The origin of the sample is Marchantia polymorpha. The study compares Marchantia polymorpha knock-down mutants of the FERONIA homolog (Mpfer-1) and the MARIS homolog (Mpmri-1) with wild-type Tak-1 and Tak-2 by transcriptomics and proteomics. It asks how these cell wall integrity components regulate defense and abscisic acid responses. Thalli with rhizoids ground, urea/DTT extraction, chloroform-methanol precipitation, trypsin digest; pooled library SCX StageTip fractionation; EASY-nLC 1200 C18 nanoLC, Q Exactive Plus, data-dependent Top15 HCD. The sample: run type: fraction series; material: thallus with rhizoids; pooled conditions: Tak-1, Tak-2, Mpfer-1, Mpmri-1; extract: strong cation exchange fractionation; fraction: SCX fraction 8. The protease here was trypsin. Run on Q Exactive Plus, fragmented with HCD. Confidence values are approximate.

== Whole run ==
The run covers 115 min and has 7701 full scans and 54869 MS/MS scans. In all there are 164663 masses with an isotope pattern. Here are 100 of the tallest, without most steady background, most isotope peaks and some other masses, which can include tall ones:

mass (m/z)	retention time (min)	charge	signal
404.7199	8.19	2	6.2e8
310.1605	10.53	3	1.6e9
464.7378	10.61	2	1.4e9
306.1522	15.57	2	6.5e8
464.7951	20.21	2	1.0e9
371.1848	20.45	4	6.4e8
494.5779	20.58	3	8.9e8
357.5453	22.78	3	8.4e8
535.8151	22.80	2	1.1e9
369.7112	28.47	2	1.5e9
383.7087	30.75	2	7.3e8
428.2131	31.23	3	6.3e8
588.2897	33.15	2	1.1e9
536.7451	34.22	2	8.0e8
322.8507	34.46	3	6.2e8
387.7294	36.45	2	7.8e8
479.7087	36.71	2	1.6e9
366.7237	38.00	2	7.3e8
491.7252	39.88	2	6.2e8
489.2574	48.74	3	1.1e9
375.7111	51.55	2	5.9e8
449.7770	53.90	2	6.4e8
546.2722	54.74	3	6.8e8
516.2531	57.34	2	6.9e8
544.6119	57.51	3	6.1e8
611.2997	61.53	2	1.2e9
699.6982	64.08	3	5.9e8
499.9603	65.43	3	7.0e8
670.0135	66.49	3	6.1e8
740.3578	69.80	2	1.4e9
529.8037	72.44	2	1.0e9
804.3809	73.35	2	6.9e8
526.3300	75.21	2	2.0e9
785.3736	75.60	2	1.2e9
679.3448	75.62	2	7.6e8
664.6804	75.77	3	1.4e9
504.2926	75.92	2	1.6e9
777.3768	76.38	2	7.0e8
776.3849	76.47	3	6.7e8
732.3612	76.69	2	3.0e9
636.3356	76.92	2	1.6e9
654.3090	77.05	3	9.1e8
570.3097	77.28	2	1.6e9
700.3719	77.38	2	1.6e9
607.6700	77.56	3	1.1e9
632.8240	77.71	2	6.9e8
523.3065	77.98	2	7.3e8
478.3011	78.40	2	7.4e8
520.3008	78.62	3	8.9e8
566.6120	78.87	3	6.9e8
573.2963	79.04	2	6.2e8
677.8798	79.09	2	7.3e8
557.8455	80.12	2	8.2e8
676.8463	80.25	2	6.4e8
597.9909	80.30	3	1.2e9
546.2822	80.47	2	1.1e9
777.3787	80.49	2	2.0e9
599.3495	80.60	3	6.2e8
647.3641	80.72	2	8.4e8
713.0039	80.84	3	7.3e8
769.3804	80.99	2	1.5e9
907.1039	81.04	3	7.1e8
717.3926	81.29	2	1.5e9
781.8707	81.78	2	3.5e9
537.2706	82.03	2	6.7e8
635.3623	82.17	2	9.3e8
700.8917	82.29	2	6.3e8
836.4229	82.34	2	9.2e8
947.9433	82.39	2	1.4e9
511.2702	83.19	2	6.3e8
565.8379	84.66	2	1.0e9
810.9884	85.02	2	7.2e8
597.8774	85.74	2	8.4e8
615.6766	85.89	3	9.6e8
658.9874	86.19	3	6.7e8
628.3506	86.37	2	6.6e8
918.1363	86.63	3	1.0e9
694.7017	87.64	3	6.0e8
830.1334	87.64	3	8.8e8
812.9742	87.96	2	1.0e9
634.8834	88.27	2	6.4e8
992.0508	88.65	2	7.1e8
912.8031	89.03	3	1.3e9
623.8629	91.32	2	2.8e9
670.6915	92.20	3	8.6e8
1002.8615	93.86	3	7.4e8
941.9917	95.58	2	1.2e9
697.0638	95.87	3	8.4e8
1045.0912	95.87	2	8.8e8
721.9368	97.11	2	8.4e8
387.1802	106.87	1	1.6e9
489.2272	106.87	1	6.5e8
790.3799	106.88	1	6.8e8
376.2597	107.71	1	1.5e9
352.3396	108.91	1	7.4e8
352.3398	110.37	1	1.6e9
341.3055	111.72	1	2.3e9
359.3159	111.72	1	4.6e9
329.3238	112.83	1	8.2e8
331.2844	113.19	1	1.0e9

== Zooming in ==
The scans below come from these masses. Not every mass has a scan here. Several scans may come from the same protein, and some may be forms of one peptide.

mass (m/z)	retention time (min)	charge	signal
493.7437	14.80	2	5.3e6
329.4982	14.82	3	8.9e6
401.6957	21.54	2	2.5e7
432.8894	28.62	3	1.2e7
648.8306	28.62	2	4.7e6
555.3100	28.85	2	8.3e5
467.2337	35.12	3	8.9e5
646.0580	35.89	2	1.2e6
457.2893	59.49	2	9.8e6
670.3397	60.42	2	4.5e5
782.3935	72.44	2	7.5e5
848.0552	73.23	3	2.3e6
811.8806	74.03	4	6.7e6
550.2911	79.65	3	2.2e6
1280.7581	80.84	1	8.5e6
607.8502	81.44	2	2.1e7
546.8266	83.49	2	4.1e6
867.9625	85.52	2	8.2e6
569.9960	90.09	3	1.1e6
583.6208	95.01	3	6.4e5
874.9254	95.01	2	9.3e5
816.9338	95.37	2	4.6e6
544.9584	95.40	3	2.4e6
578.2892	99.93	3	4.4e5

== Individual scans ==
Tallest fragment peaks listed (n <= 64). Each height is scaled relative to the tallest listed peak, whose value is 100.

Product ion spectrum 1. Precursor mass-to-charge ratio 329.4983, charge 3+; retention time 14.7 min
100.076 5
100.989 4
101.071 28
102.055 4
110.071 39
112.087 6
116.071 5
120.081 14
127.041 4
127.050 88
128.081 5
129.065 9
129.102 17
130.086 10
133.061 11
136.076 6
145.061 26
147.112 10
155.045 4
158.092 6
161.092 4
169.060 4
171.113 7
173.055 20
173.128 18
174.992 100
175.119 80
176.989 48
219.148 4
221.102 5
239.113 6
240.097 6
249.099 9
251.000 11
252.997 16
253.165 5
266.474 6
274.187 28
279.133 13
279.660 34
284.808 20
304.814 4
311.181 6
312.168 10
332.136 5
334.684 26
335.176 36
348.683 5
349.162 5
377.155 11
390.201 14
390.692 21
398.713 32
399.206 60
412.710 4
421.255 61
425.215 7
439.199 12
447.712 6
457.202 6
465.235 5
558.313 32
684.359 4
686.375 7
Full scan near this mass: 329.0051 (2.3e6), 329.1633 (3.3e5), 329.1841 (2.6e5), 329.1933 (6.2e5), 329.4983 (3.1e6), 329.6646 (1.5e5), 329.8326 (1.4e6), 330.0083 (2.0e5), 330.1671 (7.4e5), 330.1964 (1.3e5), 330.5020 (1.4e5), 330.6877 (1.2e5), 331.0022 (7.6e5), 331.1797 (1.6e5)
Potential peptides:
#1 GDQQHFVR, probability 99%
Peak annotations: 101.07 immonium Q, 110.07 immonium H, 112.09 immonium R-NH3, 120.08 immonium F, 145.06 a2, 155.05 b2-H2O, 158.09 y1-NH3, 173.06 b2, 175.12 y1, 274.19 y2, 279.66 y4^2, 335.18 y5-NH3^2, 399.21 y6-NH3^2, 421.26 y3, 465.24 y7^2, 558.31 y4, 686.38 y5

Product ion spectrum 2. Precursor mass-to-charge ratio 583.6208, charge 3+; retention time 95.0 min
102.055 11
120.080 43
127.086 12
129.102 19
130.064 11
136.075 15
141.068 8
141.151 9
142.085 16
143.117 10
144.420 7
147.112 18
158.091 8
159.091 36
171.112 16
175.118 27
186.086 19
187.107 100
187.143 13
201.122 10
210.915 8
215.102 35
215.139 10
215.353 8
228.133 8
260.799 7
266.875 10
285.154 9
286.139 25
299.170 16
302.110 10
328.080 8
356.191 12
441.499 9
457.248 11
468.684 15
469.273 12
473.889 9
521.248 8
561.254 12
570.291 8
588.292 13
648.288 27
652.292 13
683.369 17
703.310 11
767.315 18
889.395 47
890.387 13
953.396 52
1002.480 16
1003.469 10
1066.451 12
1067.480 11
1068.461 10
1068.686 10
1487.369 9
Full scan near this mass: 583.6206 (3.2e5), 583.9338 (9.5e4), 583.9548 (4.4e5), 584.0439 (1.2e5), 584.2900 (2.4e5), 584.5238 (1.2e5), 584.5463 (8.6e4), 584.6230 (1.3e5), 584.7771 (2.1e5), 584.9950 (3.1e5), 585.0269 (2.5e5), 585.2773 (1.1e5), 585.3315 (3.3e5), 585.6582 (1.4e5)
Potential peptides:
#1 DVAVANIIWDMM(ox)QAR, probability 95%
Peak annotations: 158.09 y1-NH3, 159.09 immonium W, 175.12 y1, 187.11 a2, 215.10 b2, 285.15 internal VAN, 286.14 b3, 299.17 internal ANI, 356.19 internal AVAN, 457.25 y4-CH4SO, 468.68 y7-NH3^2, 521.25 y4, 570.29 b6, 588.29 y5-CH4SO, 652.29 y5, 683.37 b7, 767.32 y6, 889.40 y7-CH4SO, 953.40 y7, 1002.48 y8-CH4SO

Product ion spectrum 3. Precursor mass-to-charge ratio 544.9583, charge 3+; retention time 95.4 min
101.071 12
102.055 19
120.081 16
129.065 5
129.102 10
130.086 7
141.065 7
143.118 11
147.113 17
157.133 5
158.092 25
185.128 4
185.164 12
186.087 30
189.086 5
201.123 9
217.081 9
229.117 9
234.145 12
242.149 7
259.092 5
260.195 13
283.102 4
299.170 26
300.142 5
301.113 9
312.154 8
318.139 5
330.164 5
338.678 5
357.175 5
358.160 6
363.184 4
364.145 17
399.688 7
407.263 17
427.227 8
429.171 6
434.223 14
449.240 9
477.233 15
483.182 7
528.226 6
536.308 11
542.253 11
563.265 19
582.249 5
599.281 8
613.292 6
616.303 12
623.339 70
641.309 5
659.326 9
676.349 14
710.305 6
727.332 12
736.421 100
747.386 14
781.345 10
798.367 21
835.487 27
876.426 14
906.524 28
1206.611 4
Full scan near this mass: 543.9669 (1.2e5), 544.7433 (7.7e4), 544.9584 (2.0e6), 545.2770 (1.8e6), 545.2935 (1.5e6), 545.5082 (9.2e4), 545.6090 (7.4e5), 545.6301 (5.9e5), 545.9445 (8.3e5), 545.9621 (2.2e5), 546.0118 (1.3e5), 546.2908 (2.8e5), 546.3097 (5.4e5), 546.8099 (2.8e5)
Potential peptides:
#1 NALQDGQAVISEFLK, probability 99%
Peak annotations: 101.07 immonium Q, 102.06 immonium E, 120.08 immonium F, 129.10 y1-H2O, 130.09 y1-NH3, 147.11 y1, 157.13 internal AL-CO, 158.09 a2, 185.13 internal AL, 186.09 b2, 201.12 internal IS, 217.08 internal SE, 242.15 internal LQ, 260.20 y2, 299.17 b3, 301.11 internal QDG, 312.15 internal ISE-H2O, 330.16 internal ISE, 357.18 internal LQD, 407.26 y3, 427.23 b4, 429.17 internal QDGQ, 477.23 internal ISEF, 536.31 y4, 542.25 b5, 582.25 b6-NH3, 599.28 b6, 623.34 y5, 659.33 y12-NH3^2, 710.31 b7-NH3, 727.33 b7, 736.42 y6, 781.35 b8-NH3, 798.37 b8, 835.49 y7, 906.52 y8
Apparently also in the isolation window: STVEEIVEALEAESK, 3+, precursor 545.28. Ions: 189.09 b2, 234.15 y2, 363.18 y3, 434.22 y4, 563.27 y5, 676.35 y6, 747.39 y7, 876.43 y8

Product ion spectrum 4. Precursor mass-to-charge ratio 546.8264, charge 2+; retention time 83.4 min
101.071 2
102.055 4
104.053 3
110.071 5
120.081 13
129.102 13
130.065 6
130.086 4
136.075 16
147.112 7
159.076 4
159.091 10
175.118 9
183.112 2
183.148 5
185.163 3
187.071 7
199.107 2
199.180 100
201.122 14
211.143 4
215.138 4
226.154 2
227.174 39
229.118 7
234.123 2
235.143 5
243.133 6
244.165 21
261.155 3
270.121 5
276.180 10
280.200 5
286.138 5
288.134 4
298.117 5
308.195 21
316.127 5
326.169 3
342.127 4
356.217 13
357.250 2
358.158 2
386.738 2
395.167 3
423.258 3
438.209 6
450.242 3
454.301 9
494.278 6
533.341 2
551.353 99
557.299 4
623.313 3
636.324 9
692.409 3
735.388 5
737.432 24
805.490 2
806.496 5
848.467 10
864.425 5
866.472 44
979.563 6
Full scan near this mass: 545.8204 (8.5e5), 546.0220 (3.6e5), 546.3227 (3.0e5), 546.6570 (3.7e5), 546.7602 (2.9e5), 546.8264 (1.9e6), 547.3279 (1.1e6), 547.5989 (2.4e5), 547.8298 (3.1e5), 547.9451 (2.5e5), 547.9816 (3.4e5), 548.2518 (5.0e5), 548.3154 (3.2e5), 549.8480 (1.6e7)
Potential peptides:
#1 LIEWPPLPK, probability 99%
Peak annotations: 102.06 immonium E, 129.10 y1-H2O, 130.09 y1-NH3, 147.11 y1, 159.09 immonium W, 183.15 internal PL-CO, 199.18 a2, 211.14 internal PL, 215.14 internal IE-CO, 226.15 y2-H2O, 227.17 b2, 243.13 internal IE, 244.17 y2, 276.18 y5^2, 288.13 internal EW-CO, 298.12 internal EW-H2O, 308.20 internal PPL, 316.13 internal EW, 356.22 b3, 357.25 y3, 454.30 y4, 494.28 internal WPPL, 551.35 y5, 737.43 y6, 848.47 y7-H2O, 866.47 y7, 979.56 y8
Apparently also in the isolation window: DLEVWFQR, 2+, precursor 546.78. Ions: 175.12 y1, 229.12 b2, 358.16 b3, 450.24 y3, 636.32 y4, 735.39 y5

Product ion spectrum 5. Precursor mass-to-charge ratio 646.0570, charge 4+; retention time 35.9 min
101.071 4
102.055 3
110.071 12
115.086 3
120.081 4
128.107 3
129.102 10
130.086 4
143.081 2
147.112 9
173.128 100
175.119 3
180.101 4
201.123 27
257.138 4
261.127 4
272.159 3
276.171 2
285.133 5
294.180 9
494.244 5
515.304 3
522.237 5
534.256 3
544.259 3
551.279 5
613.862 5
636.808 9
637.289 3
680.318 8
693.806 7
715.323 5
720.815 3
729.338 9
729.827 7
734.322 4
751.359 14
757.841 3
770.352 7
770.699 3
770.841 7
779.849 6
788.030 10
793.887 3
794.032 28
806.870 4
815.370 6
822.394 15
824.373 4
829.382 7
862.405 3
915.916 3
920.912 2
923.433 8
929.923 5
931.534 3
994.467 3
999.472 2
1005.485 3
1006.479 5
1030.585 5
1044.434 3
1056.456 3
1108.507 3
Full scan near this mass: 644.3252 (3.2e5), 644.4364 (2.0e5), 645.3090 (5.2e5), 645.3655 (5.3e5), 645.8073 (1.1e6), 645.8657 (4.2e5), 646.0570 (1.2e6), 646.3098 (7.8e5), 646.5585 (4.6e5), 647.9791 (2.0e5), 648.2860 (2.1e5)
Potential peptides:
#1 SLAAQNHPDKHSGENATAAEQEFK isolated at M+1, probability 95%
Peak annotations: 101.07 immonium Q, 102.06 immonium E, 110.07 immonium H, 115.09 internal AA-CO, 120.08 immonium F, 129.10 y1-H2O, 130.09 y1-NH3, 143.08 internal AA, 147.11 y1, 173.13 a2, 201.12 b2, 272.16 b3, 276.17 y2-H2O, 294.18 y2, 534.26 y4-NH3, 551.28 y4, 680.32 y5, 734.32 y6-NH3, 751.36 y6, 770.35 y21^3, 794.03 y22^3, 815.37 y15-NH3^2, 822.39 y7, 829.38 b16^2, 920.91 y17-H2O^2, 923.43 y8, 929.92 y17^2, 994.47 y9, 1108.51 y10

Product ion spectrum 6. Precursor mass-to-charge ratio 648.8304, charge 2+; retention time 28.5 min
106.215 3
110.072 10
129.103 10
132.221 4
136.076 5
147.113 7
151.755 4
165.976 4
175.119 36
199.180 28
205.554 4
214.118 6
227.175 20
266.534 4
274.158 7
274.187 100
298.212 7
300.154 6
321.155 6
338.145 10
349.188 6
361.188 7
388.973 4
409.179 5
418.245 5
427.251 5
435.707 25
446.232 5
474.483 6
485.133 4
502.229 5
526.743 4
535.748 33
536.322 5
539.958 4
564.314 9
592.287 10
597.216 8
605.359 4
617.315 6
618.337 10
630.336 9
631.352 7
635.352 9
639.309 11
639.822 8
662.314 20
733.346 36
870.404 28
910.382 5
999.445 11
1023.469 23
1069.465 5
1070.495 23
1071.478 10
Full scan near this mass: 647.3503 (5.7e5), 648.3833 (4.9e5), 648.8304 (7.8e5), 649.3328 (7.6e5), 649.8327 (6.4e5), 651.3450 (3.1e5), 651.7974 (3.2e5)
Potential peptides:
#1 LIAEHASEGDVR, probability 99%
Peak annotations: 110.07 immonium H, 175.12 y1, 199.18 a2, 227.18 b2, 274.19 y2, 298.21 b3, 338.15 internal AEH, 427.25 b4, 435.71 y8^2, 446.23 y4, 526.74 y10-H2O^2, 535.75 y10^2, 536.32 a5, 564.31 b5, 592.29 y11^2, 635.35 b6, 639.82 precursor-H2O^2, 662.31 y6, 733.35 y7, 870.40 y8, 999.45 y9, 1023.47 b10, 1070.50 y10

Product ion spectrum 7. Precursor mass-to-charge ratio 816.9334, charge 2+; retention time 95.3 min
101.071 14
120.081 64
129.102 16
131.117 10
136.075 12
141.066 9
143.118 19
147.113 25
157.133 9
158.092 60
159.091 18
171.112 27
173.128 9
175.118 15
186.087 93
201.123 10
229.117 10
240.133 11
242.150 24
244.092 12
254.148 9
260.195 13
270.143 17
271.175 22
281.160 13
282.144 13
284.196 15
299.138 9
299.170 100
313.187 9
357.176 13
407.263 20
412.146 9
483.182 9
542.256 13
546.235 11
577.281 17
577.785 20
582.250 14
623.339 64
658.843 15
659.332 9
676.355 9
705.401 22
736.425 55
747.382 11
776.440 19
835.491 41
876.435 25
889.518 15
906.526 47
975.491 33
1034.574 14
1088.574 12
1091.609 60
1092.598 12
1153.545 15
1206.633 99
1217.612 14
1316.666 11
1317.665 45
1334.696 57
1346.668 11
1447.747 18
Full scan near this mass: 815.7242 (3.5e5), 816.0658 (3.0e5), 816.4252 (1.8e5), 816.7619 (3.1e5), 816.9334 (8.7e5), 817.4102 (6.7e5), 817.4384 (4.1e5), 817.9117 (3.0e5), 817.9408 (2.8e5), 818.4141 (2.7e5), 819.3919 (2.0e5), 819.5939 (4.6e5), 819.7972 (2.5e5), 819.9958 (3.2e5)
Same neutral mass as scan 3, in a different charge state and at about the same time. Recurring here: that scan's b5, y1, y2, y3, y5, y6, y7 and y8.
Potential peptides:
#1 NALQDGQAVISEFLK, probability 99%
Peak annotations: 101.07 immonium Q, 120.08 immonium F, 129.10 y1-H2O, 143.12 internal AV-CO, 147.11 y1, 158.09 a2, 171.11 internal AV, 173.13 internal IS-CO, 186.09 b2, 201.12 internal IS, 242.15 internal LQ, 244.09 internal QD, 260.20 y2, 271.18 a3, 281.16 b3-H2O, 282.14 b3-NH3, 284.20 internal AVI, 299.17 b3, 313.19 internal ALQ, 357.18 internal LQD, 407.26 y3, 542.26 b5, 582.25 b6-NH3, 623.34 y5, 658.84 y12-H2O^2, 659.33 y12-NH3^2, 736.43 y6, 835.49 y7, 906.53 y8, 1091.61 y10, 1206.63 y11, 1317.67 y12-NH3, 1334.70 y12

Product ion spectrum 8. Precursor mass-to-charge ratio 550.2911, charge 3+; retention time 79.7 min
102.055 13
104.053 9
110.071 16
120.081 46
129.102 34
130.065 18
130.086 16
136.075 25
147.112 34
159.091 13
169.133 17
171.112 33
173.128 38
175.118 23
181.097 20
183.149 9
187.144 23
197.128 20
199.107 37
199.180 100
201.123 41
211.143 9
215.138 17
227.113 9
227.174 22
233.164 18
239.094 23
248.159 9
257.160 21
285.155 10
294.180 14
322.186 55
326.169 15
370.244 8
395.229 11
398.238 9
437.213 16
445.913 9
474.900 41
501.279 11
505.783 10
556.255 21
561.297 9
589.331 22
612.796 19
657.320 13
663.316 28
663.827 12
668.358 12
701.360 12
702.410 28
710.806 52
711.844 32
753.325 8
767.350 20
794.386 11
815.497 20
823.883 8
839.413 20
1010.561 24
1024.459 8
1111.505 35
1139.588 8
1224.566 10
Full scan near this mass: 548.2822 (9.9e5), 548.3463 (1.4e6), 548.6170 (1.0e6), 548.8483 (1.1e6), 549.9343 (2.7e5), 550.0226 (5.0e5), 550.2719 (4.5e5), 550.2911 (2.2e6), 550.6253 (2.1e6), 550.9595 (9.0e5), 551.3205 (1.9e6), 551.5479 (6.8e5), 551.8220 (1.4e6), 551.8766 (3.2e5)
Potential peptides:
#1 LIPTISTEHFDFTK, probability 99%
Peak annotations: 102.06 immonium E, 110.07 immonium H, 120.08 immonium F, 129.10 y1-H2O, 130.09 y1-NH3, 147.11 y1, 199.18 a2, 227.17 b2, 248.16 y2, 395.23 y3, 474.90 y12^3, 556.26 y9^2, 561.30 b10-H2O^2, 612.80 y10^2, 657.32 y5, 663.32 y11^2, 701.36 b12^2, 711.84 y12^2, 794.39 y6, 1024.46 y8, 1111.51 y9, 1139.59 b10, 1224.57 y10

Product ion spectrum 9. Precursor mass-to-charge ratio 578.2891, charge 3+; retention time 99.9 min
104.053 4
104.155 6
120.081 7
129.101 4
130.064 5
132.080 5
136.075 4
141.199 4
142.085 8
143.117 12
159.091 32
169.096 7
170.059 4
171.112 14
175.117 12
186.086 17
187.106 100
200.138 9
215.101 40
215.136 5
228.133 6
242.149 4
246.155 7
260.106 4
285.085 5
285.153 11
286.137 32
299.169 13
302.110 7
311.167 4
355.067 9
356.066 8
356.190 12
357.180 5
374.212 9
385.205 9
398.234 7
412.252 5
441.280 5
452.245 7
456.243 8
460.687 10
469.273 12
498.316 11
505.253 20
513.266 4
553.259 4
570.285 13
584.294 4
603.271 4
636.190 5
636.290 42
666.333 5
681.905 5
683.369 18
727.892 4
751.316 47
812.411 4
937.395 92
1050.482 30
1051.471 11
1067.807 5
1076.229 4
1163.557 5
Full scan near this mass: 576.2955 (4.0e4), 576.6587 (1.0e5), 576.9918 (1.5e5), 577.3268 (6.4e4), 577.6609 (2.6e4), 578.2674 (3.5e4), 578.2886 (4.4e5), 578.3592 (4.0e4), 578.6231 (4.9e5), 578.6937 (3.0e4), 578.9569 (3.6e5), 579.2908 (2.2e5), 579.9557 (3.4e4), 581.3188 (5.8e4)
Against scan 2, the neutral mass is about 16.00 Da lighter. The peaks in common include that scan's b2, b3, b6, b7 and y1. Shifted by that mass: scan 2's y4 to 505.25, y5 to 636.29, y6 to 751.32, y7 to 937.40.
Potential peptides:
#1 DVAVANIIWDMMQAR, probability 99%
Peak annotations: 104.05 immonium M, 143.12 internal VA-CO, 159.09 immonium W, 171.11 internal VA, 175.12 y1, 186.09 internal AN, 187.11 a2, 200.14 internal NI-CO, 215.10 b2, 228.13 internal NI, 242.15 internal AVA, 246.16 y2, 260.11 internal MQ, 285.15 internal VAN, 286.14 b3, 299.17 internal ANI, 302.11 internal WD, 356.19 internal AVAN, 374.21 y3, 385.21 b4, 398.23 internal VANI, 412.25 internal ANII, 456.24 b5, 460.69 y7-NH3^2, 505.25 y4, 553.26 b6-NH3, 570.29 b6, 636.29 y5, 683.37 b7, 751.32 y6, 937.40 y7, 1050.48 y8, 1163.56 y9

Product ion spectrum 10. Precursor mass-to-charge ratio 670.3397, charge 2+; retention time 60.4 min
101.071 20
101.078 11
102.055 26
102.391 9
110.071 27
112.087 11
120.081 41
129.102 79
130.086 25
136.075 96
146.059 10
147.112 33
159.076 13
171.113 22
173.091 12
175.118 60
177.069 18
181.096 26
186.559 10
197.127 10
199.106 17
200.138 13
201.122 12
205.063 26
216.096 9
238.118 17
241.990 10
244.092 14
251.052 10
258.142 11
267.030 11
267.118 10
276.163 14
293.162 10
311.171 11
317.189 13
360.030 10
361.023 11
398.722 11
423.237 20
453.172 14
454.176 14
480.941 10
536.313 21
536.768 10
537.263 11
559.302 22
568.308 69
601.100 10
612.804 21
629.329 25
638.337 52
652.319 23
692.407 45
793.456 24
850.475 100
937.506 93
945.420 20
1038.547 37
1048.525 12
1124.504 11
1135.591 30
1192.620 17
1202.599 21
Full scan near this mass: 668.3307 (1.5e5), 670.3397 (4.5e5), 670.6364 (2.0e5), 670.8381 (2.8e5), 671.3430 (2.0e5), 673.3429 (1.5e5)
Potential peptides: unknown

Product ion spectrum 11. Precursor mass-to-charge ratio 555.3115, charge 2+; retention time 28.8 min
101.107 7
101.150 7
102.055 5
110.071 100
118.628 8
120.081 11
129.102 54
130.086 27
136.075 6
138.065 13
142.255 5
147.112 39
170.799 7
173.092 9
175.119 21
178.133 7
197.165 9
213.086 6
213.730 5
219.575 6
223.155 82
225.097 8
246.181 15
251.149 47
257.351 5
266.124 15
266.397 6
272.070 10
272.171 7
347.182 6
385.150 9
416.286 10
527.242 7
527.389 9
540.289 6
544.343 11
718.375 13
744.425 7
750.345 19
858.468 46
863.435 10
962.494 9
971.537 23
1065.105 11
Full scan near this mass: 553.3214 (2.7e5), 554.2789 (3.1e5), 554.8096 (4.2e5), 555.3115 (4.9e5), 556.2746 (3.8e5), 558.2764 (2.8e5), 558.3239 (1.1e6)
Potential peptides:
#1 HINEAGAGLVK isolated at M+1, probability 99%
Peak annotations: 101.11 immonium K, 102.06 immonium E, 110.07 immonium H, 129.10 y1-H2O, 130.09 y1-NH3, 147.11 y1, 223.16 a2, 246.18 y2, 251.15 b2, 347.18 b3-H2O, 416.29 y4, 544.34 y6, 744.43 y8, 750.35 b8, 858.47 y9, 863.44 b9, 962.49 b10

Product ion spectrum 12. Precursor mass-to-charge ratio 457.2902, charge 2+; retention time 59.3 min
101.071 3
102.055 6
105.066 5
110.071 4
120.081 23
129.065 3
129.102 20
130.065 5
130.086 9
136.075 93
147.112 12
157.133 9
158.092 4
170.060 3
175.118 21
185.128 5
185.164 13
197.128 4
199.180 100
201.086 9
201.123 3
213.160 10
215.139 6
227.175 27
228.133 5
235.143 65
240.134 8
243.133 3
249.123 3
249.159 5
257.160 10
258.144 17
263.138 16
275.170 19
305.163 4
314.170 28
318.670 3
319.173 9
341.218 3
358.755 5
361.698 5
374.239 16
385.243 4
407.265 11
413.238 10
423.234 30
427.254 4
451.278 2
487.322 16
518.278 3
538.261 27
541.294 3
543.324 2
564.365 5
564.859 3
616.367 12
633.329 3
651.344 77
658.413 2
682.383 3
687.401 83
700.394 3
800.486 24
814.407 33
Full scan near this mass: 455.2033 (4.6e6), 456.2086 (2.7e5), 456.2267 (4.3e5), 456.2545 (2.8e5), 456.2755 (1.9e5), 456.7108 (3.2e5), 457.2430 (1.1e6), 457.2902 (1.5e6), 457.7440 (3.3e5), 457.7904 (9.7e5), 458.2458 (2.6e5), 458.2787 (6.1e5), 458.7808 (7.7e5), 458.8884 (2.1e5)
Potential peptides:
#1 LLAELVQK, probability 99%
Peak annotations: 101.07 immonium Q, 102.06 immonium E, 129.10 y1-H2O, 130.09 y1-NH3, 147.11 y1, 199.18 a2, 227.18 b2, 257.16 y2-H2O, 258.14 y2-NH3, 275.17 y2, 314.17 internal LAE, 341.22 internal LVQ, 374.24 y3, 413.24 internal AELV, 427.25 b4, 487.32 y4, 616.37 y5, 687.40 y6, 800.49 y7
Apparently also in the isolation window: VYLDTFR, 2+, precursor 457.24. Ions: 175.12 y1, 263.14 b2, 423.23 y3, 538.26 y4, 651.34 y5, 814.41 y6

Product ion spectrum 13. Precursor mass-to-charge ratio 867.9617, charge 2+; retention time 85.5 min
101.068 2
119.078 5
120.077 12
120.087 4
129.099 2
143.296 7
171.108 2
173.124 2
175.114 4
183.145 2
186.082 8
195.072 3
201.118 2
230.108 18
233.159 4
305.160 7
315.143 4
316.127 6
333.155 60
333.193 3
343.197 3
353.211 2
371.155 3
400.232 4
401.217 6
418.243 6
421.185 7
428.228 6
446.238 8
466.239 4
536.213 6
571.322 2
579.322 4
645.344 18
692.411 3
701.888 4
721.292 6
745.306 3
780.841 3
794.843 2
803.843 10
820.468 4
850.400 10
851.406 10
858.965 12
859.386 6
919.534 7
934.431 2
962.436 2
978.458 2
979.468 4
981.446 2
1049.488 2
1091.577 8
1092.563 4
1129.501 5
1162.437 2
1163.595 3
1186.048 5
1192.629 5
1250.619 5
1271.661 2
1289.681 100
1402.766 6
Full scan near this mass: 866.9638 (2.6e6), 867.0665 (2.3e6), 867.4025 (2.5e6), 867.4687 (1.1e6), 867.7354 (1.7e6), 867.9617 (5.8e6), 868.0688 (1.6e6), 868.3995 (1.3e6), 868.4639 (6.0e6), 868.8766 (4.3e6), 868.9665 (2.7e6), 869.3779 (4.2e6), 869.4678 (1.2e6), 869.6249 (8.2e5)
Potential peptides:
#1 QGFIPTGDVQIIGYAR, probability 99%
Peak annotations: 305.16 a3, 315.14 b3-H2O, 316.13 b3-NH3, 333.16 b3, 371.16 internal PTGD, 418.24 a4, 428.23 b4-H2O, 446.24 b4, 466.24 y4, 579.32 y5, 645.34 y12^2, 692.41 y6, 701.89 y13^2, 820.47 y7, 919.53 y8, 1091.58 y10, 1192.63 y11, 1271.66 y12-H2O, 1289.68 y12, 1402.77 y13

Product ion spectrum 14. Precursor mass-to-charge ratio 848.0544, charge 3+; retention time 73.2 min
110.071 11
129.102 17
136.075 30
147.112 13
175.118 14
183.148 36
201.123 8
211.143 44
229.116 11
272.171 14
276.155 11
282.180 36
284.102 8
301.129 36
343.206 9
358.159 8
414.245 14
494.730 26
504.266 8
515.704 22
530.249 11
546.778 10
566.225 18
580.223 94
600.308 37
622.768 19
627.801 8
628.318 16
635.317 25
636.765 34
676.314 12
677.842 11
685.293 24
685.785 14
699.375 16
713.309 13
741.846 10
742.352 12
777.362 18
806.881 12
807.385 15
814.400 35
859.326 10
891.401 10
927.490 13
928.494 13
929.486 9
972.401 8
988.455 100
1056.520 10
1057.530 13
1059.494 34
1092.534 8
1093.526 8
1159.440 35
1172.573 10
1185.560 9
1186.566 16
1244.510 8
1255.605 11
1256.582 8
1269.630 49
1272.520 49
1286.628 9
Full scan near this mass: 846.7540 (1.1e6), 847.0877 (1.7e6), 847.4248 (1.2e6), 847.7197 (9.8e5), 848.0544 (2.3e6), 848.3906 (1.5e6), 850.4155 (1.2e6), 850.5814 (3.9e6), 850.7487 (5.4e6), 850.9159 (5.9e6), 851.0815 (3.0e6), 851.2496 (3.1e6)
Potential peptides:
#1 YHFTDHNDEIPLAPNTGDLDEK isolated at M+1, probability 99%
Peak annotations: 110.07 immonium H, 129.10 y1-H2O, 136.08 immonium Y, 147.11 y1, 183.15 internal IP-CO, 201.12 internal DL-CO, 211.14 internal IP, 229.12 internal DL, 276.16 y2, 282.18 internal PLA, 301.13 b2, 358.16 internal DEI, 494.73 y9^2, 504.27 y4, 515.70 b8^2, 530.25 y10^2, 580.22 b9^2, 635.32 y12^2, 636.77 b10^2, 676.31 y6, 685.29 b11^2, 777.36 y7, 891.40 y8, 988.46 y9, 1059.49 y10, 1159.44 b9, 1172.57 y11, 1269.63 y12, 1272.52 b10

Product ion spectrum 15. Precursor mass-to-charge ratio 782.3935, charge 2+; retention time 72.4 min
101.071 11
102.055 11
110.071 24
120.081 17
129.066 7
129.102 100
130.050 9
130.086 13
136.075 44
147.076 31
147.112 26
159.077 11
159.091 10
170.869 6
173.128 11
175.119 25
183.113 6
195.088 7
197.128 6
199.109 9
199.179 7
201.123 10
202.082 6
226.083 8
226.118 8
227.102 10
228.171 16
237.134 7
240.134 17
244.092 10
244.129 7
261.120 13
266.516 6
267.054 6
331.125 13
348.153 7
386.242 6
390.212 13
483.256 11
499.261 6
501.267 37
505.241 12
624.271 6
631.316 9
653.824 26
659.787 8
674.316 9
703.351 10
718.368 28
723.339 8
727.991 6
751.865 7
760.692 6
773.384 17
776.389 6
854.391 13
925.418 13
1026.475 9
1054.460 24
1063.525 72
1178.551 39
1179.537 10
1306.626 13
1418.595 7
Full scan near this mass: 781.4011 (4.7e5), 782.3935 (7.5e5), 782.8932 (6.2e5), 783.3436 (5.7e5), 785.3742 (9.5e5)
Potential peptides:
#1 ASVKDPANYLDGWK, probability 99%
Peak annotations: 129.10 y1-H2O, 130.09 y1-NH3, 136.08 immonium Y, 147.11 y1, 159.08 b2, 159.09 immonium W, 240.13 b3-H2O, 386.24 b4, 390.21 y3, 483.26 b5-H2O, 501.27 b5, 505.24 y4, 653.82 y11^2, 674.32 internal PANYLD, 703.35 y12^2, 773.38 precursor-H2O^2, 1063.53 y9, 1178.55 y10, 1306.63 y11

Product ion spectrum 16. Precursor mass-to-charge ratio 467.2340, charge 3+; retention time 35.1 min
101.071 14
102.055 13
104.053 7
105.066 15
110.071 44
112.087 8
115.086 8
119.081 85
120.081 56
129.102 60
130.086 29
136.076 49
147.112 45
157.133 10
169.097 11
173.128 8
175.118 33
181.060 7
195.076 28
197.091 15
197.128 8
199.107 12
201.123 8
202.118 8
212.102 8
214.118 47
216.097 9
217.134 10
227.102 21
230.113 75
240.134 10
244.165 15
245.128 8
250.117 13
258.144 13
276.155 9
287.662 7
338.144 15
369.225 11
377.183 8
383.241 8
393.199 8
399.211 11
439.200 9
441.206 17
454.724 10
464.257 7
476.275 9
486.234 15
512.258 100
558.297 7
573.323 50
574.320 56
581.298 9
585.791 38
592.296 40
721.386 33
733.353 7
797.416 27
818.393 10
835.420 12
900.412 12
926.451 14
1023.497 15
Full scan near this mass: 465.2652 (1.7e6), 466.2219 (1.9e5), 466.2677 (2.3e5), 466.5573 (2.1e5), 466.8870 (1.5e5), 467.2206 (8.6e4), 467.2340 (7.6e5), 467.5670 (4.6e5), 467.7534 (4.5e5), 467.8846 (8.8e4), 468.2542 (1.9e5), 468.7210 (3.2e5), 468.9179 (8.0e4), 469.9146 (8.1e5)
Potential peptides:
#1 TQFPESHPTVEK, probability 99%
Peak annotations: 101.07 immonium Q, 102.06 immonium E, 110.07 immonium H, 120.08 immonium F, 129.10 y1-H2O, 130.09 y1-NH3, 147.11 y1, 173.13 internal TV-CO, 199.11 internal PT, 201.12 internal TV, 202.12 a2, 212.10 b2-H2O, 217.13 internal FP-CO, 227.10 internal PE, 230.11 b2, 245.13 internal FP, 258.14 y2-H2O, 276.16 y2, 377.18 b3, 399.21 y7^2, 454.72 y8-H2O^2, 476.28 y4, 512.26 y9^2, 573.32 y5, 585.79 y10^2, 797.42 y7, 926.45 y8, 1023.50 y9

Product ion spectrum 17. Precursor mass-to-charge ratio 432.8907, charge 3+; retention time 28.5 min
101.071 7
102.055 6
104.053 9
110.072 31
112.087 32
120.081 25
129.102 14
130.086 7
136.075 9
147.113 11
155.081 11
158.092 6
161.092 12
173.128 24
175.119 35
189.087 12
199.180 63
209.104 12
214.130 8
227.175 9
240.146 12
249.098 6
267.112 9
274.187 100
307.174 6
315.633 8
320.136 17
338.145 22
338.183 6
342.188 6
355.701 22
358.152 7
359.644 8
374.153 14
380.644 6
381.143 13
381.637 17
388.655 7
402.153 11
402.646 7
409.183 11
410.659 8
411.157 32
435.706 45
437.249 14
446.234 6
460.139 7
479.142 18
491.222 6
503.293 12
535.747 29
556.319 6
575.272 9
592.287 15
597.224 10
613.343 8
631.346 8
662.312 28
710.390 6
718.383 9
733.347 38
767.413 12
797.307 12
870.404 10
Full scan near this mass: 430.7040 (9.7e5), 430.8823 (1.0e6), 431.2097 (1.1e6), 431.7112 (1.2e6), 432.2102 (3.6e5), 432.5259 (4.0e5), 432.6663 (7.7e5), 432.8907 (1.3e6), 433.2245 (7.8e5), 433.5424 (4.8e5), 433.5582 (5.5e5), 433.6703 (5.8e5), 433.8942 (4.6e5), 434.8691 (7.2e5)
Same neutral mass as scan 6, at another charge and at about the same time. Recurring here: that scan's y2, y4, y6, y7, y8, y8^2, y10^2 and y11^2.
Potential peptides:
#1 LIAEHASEGDVR, probability 99%
Peak annotations: 102.06 immonium E, 110.07 immonium H, 112.09 immonium R-NH3, 158.09 y1-NH3, 175.12 y1, 199.18 a2, 209.10 internal HA, 227.18 b2, 274.19 y2, 320.14 internal AEH-H2O, 338.15 internal AEH, 409.18 internal AEHA, 435.71 y8^2, 446.23 y4, 491.22 y9-H2O^2, 535.75 y10^2, 575.27 y5, 592.29 y11^2, 662.31 y6, 733.35 y7, 870.40 y8

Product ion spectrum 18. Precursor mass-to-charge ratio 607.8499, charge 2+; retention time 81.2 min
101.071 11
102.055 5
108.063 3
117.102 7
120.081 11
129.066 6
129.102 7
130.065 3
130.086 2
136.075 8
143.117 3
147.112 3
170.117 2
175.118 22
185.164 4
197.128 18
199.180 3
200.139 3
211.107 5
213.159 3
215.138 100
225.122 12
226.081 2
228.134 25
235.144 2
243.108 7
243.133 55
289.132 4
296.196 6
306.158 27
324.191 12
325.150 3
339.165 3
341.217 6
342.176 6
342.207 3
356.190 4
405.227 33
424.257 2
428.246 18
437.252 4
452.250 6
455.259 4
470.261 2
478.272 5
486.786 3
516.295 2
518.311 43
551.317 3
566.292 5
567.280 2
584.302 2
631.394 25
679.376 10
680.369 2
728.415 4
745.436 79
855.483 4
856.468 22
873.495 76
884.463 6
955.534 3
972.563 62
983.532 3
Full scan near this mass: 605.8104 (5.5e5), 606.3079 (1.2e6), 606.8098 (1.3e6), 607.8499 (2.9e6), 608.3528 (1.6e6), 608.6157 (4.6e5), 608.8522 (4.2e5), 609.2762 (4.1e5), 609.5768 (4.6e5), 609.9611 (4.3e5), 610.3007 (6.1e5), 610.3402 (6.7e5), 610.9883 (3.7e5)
Potential peptides:
#1 EIVQNLLVMR, probability 99%
Peak annotations: 101.07 immonium Q, 102.06 a1, 175.12 y1, 185.16 internal IV-CO, 200.14 internal VQ-CO, 213.16 internal IV, 215.14 a2, 225.12 b2-H2O, 228.13 internal VQ, 243.11 internal QN, 243.13 b2, 289.13 y2-NH3, 306.16 y2, 324.19 b3-H2O, 341.22 internal IVQ, 342.18 internal VQN, 356.19 internal QNL, 405.23 y3, 437.25 y7^2, 452.25 b4-H2O, 455.26 internal IVQN, 470.26 b4, 478.27 y8-NH3^2, 486.79 y8^2, 518.31 y4, 566.29 b5-H2O, 567.28 b5-NH3, 584.30 b5, 631.39 y5, 679.38 b6-H2O, 728.42 y6-NH3, 745.44 y6, 856.47 y7-NH3, 873.50 y7, 955.53 y8-NH3, 972.56 y8

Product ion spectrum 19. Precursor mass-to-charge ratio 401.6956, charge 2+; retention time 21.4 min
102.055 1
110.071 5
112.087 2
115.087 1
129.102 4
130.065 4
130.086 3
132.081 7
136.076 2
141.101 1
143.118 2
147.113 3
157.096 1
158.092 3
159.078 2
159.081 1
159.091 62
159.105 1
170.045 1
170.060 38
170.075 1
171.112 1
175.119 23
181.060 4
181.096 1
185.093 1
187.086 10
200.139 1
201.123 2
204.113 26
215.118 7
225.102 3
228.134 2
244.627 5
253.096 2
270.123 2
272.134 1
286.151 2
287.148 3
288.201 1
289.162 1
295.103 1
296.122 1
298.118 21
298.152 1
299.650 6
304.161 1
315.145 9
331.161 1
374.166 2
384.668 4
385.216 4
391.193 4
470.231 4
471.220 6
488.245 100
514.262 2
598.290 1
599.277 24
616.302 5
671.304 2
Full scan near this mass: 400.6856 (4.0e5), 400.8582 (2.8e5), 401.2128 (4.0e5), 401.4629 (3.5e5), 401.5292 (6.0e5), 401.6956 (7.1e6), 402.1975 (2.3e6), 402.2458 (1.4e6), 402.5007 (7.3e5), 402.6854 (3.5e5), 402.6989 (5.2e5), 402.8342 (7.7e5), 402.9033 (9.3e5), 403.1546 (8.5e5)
Potential peptides: none found

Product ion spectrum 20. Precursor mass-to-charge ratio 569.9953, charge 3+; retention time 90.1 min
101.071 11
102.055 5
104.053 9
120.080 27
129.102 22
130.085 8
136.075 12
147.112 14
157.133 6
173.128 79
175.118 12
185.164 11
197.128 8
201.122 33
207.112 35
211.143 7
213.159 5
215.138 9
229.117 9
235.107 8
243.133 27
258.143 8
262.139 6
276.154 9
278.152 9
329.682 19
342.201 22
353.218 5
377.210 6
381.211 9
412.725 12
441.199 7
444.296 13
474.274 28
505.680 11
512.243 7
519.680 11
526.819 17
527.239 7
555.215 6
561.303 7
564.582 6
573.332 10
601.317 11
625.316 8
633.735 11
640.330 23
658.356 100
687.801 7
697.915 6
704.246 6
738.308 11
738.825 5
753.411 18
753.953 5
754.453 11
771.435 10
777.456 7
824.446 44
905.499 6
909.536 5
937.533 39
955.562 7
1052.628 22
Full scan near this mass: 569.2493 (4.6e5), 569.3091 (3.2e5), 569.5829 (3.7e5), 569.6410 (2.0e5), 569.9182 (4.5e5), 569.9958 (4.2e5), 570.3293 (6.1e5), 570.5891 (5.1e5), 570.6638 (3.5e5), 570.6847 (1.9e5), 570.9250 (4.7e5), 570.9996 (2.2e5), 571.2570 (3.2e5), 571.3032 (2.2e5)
Potential peptides:
#1 KAPDDILALIPSPVMK, probability 99%
Peak annotations: 104.05 immonium M, 129.10 y1-H2O, 130.09 y1-NH3, 147.11 y1, 278.15 y2, 329.68 y6^2, 342.20 internal DIL, 377.21 b7^2, 381.21 internal PSPV, 412.73 b8^2, 441.20 internal PDDI, 474.27 y4, 527.24 b5, 561.30 y5, 625.32 internal PDDILA, 640.33 b6, 658.36 y6, 753.41 b7, 771.44 y7, 824.45 b8, 909.54 a9, 937.53 b9, 955.56 y9

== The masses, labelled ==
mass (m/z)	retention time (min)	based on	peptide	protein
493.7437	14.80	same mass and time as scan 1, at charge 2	GDQQHFVR	Glucose-6-phosphate 1-dehydrogenase (A0A176VET3)
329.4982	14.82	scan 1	GDQQHFVR	Glucose-6-phosphate 1-dehydrogenase (A0A176VET3)
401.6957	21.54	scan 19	not assigned	-
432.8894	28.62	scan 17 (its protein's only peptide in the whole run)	LIAEHASEGDVR	J domain-containing protein (A0A176VXB1) (rests on one peptide)
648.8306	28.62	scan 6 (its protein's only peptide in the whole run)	LIAEHASEGDVR	J domain-containing protein (A0A176VXB1) (rests on one peptide)
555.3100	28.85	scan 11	HINEAGAGLVK isolated at M+1	Nucleolar protein 6 (A0A176WCZ2)
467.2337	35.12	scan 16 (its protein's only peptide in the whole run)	TQFPESHPTVEK	Uncharacterized protein (A0A176W1S6) (rests on one peptide)
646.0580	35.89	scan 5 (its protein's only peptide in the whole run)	SLAAQNHPDKHSGENATAAEQEFK isolated at M+1	J domain-containing protein (A0A176VXB1) (rests on one peptide)
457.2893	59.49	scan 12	LLAELVQK	PROP1-like PPR domain-containing protein (A0AAF6BW47)
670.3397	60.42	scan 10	not assigned	-
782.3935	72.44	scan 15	ASVKDPANYLDGWK	Protein kinase domain-containing protein (A0A176WDN2)
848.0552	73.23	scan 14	YHFTDHNDEIPLAPNTGDLDEK isolated at M+1	Protein kinase domain-containing protein (A0A176WDN2)
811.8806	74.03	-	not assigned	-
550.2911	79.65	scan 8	LIPTISTEHFDFTK	Nucleolar protein 6 (A0A176WCZ2)
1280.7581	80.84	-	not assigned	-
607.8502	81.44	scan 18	EIVQNLLVMR	Glucose-6-phosphate 1-dehydrogenase (A0A176VET3)
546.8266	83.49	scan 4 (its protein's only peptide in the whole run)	LIEWPPLPK	Uncharacterized protein (A0A176VHP0) (rests on one peptide)
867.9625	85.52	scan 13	QGFIPTGDVQIIGYAR	Glucose-6-phosphate 1-dehydrogenase (A0A176VET3)
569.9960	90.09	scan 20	KAPDDILALIPSPVMK	Nucleolar protein 6 (A0A176WCZ2)
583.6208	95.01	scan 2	DVAVANIIWDMM(ox)QAR	PROP1-like PPR domain-containing protein (A0AAF6BW47)
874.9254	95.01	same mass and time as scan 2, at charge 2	DVAVANIIWDMM(ox)QAR	PROP1-like PPR domain-containing protein (A0AAF6BW47)
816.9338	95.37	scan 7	NALQDGQAVISEFLK	Glucose-6-phosphate 1-dehydrogenase (A0A176VET3)
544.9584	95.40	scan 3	NALQDGQAVISEFLK	Glucose-6-phosphate 1-dehydrogenase (A0A176VET3)
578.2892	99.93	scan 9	DVAVANIIWDMMQAR	PROP1-like PPR domain-containing protein (A0AAF6BW47)

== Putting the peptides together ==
- Scans 1, 3, 7, 13 and 18: 4 peptides of Glucose-6-phosphate 1-dehydrogenase (AXG93_4273s1020, A0A176VET3). These scans cover residues 69-84, 105-119, 227-236 and 458-465 of its 584 residues.
- Scans 2, 9 and 12: 2 peptides of PROP1-like PPR domain-containing protein (Mp_7g04570, A0AAF6BW47). These scans cover residues 389-396 and 419-433 of its 542 residues.
- Scans 5, 6 and 17: 2 peptides of J domain-containing protein (AXG93_2931s1550, A0A176VXB1). These scans cover residues 86-97 and 215-238 of its 319 residues.
- Scans 8, 11 and 20: 3 peptides of Nucleolar protein 6 (AXG93_669s1250, A0A176WCZ2). These scans cover residues 242-255, 990-1005 and 1079-1089 of its 1130 residues.
- Scans 14 and 15: 2 peptides of Protein kinase domain-containing protein (AXG93_1629s1070, A0A176WDN2). These scans cover residues 195-208 and 763-784 of its 791 residues.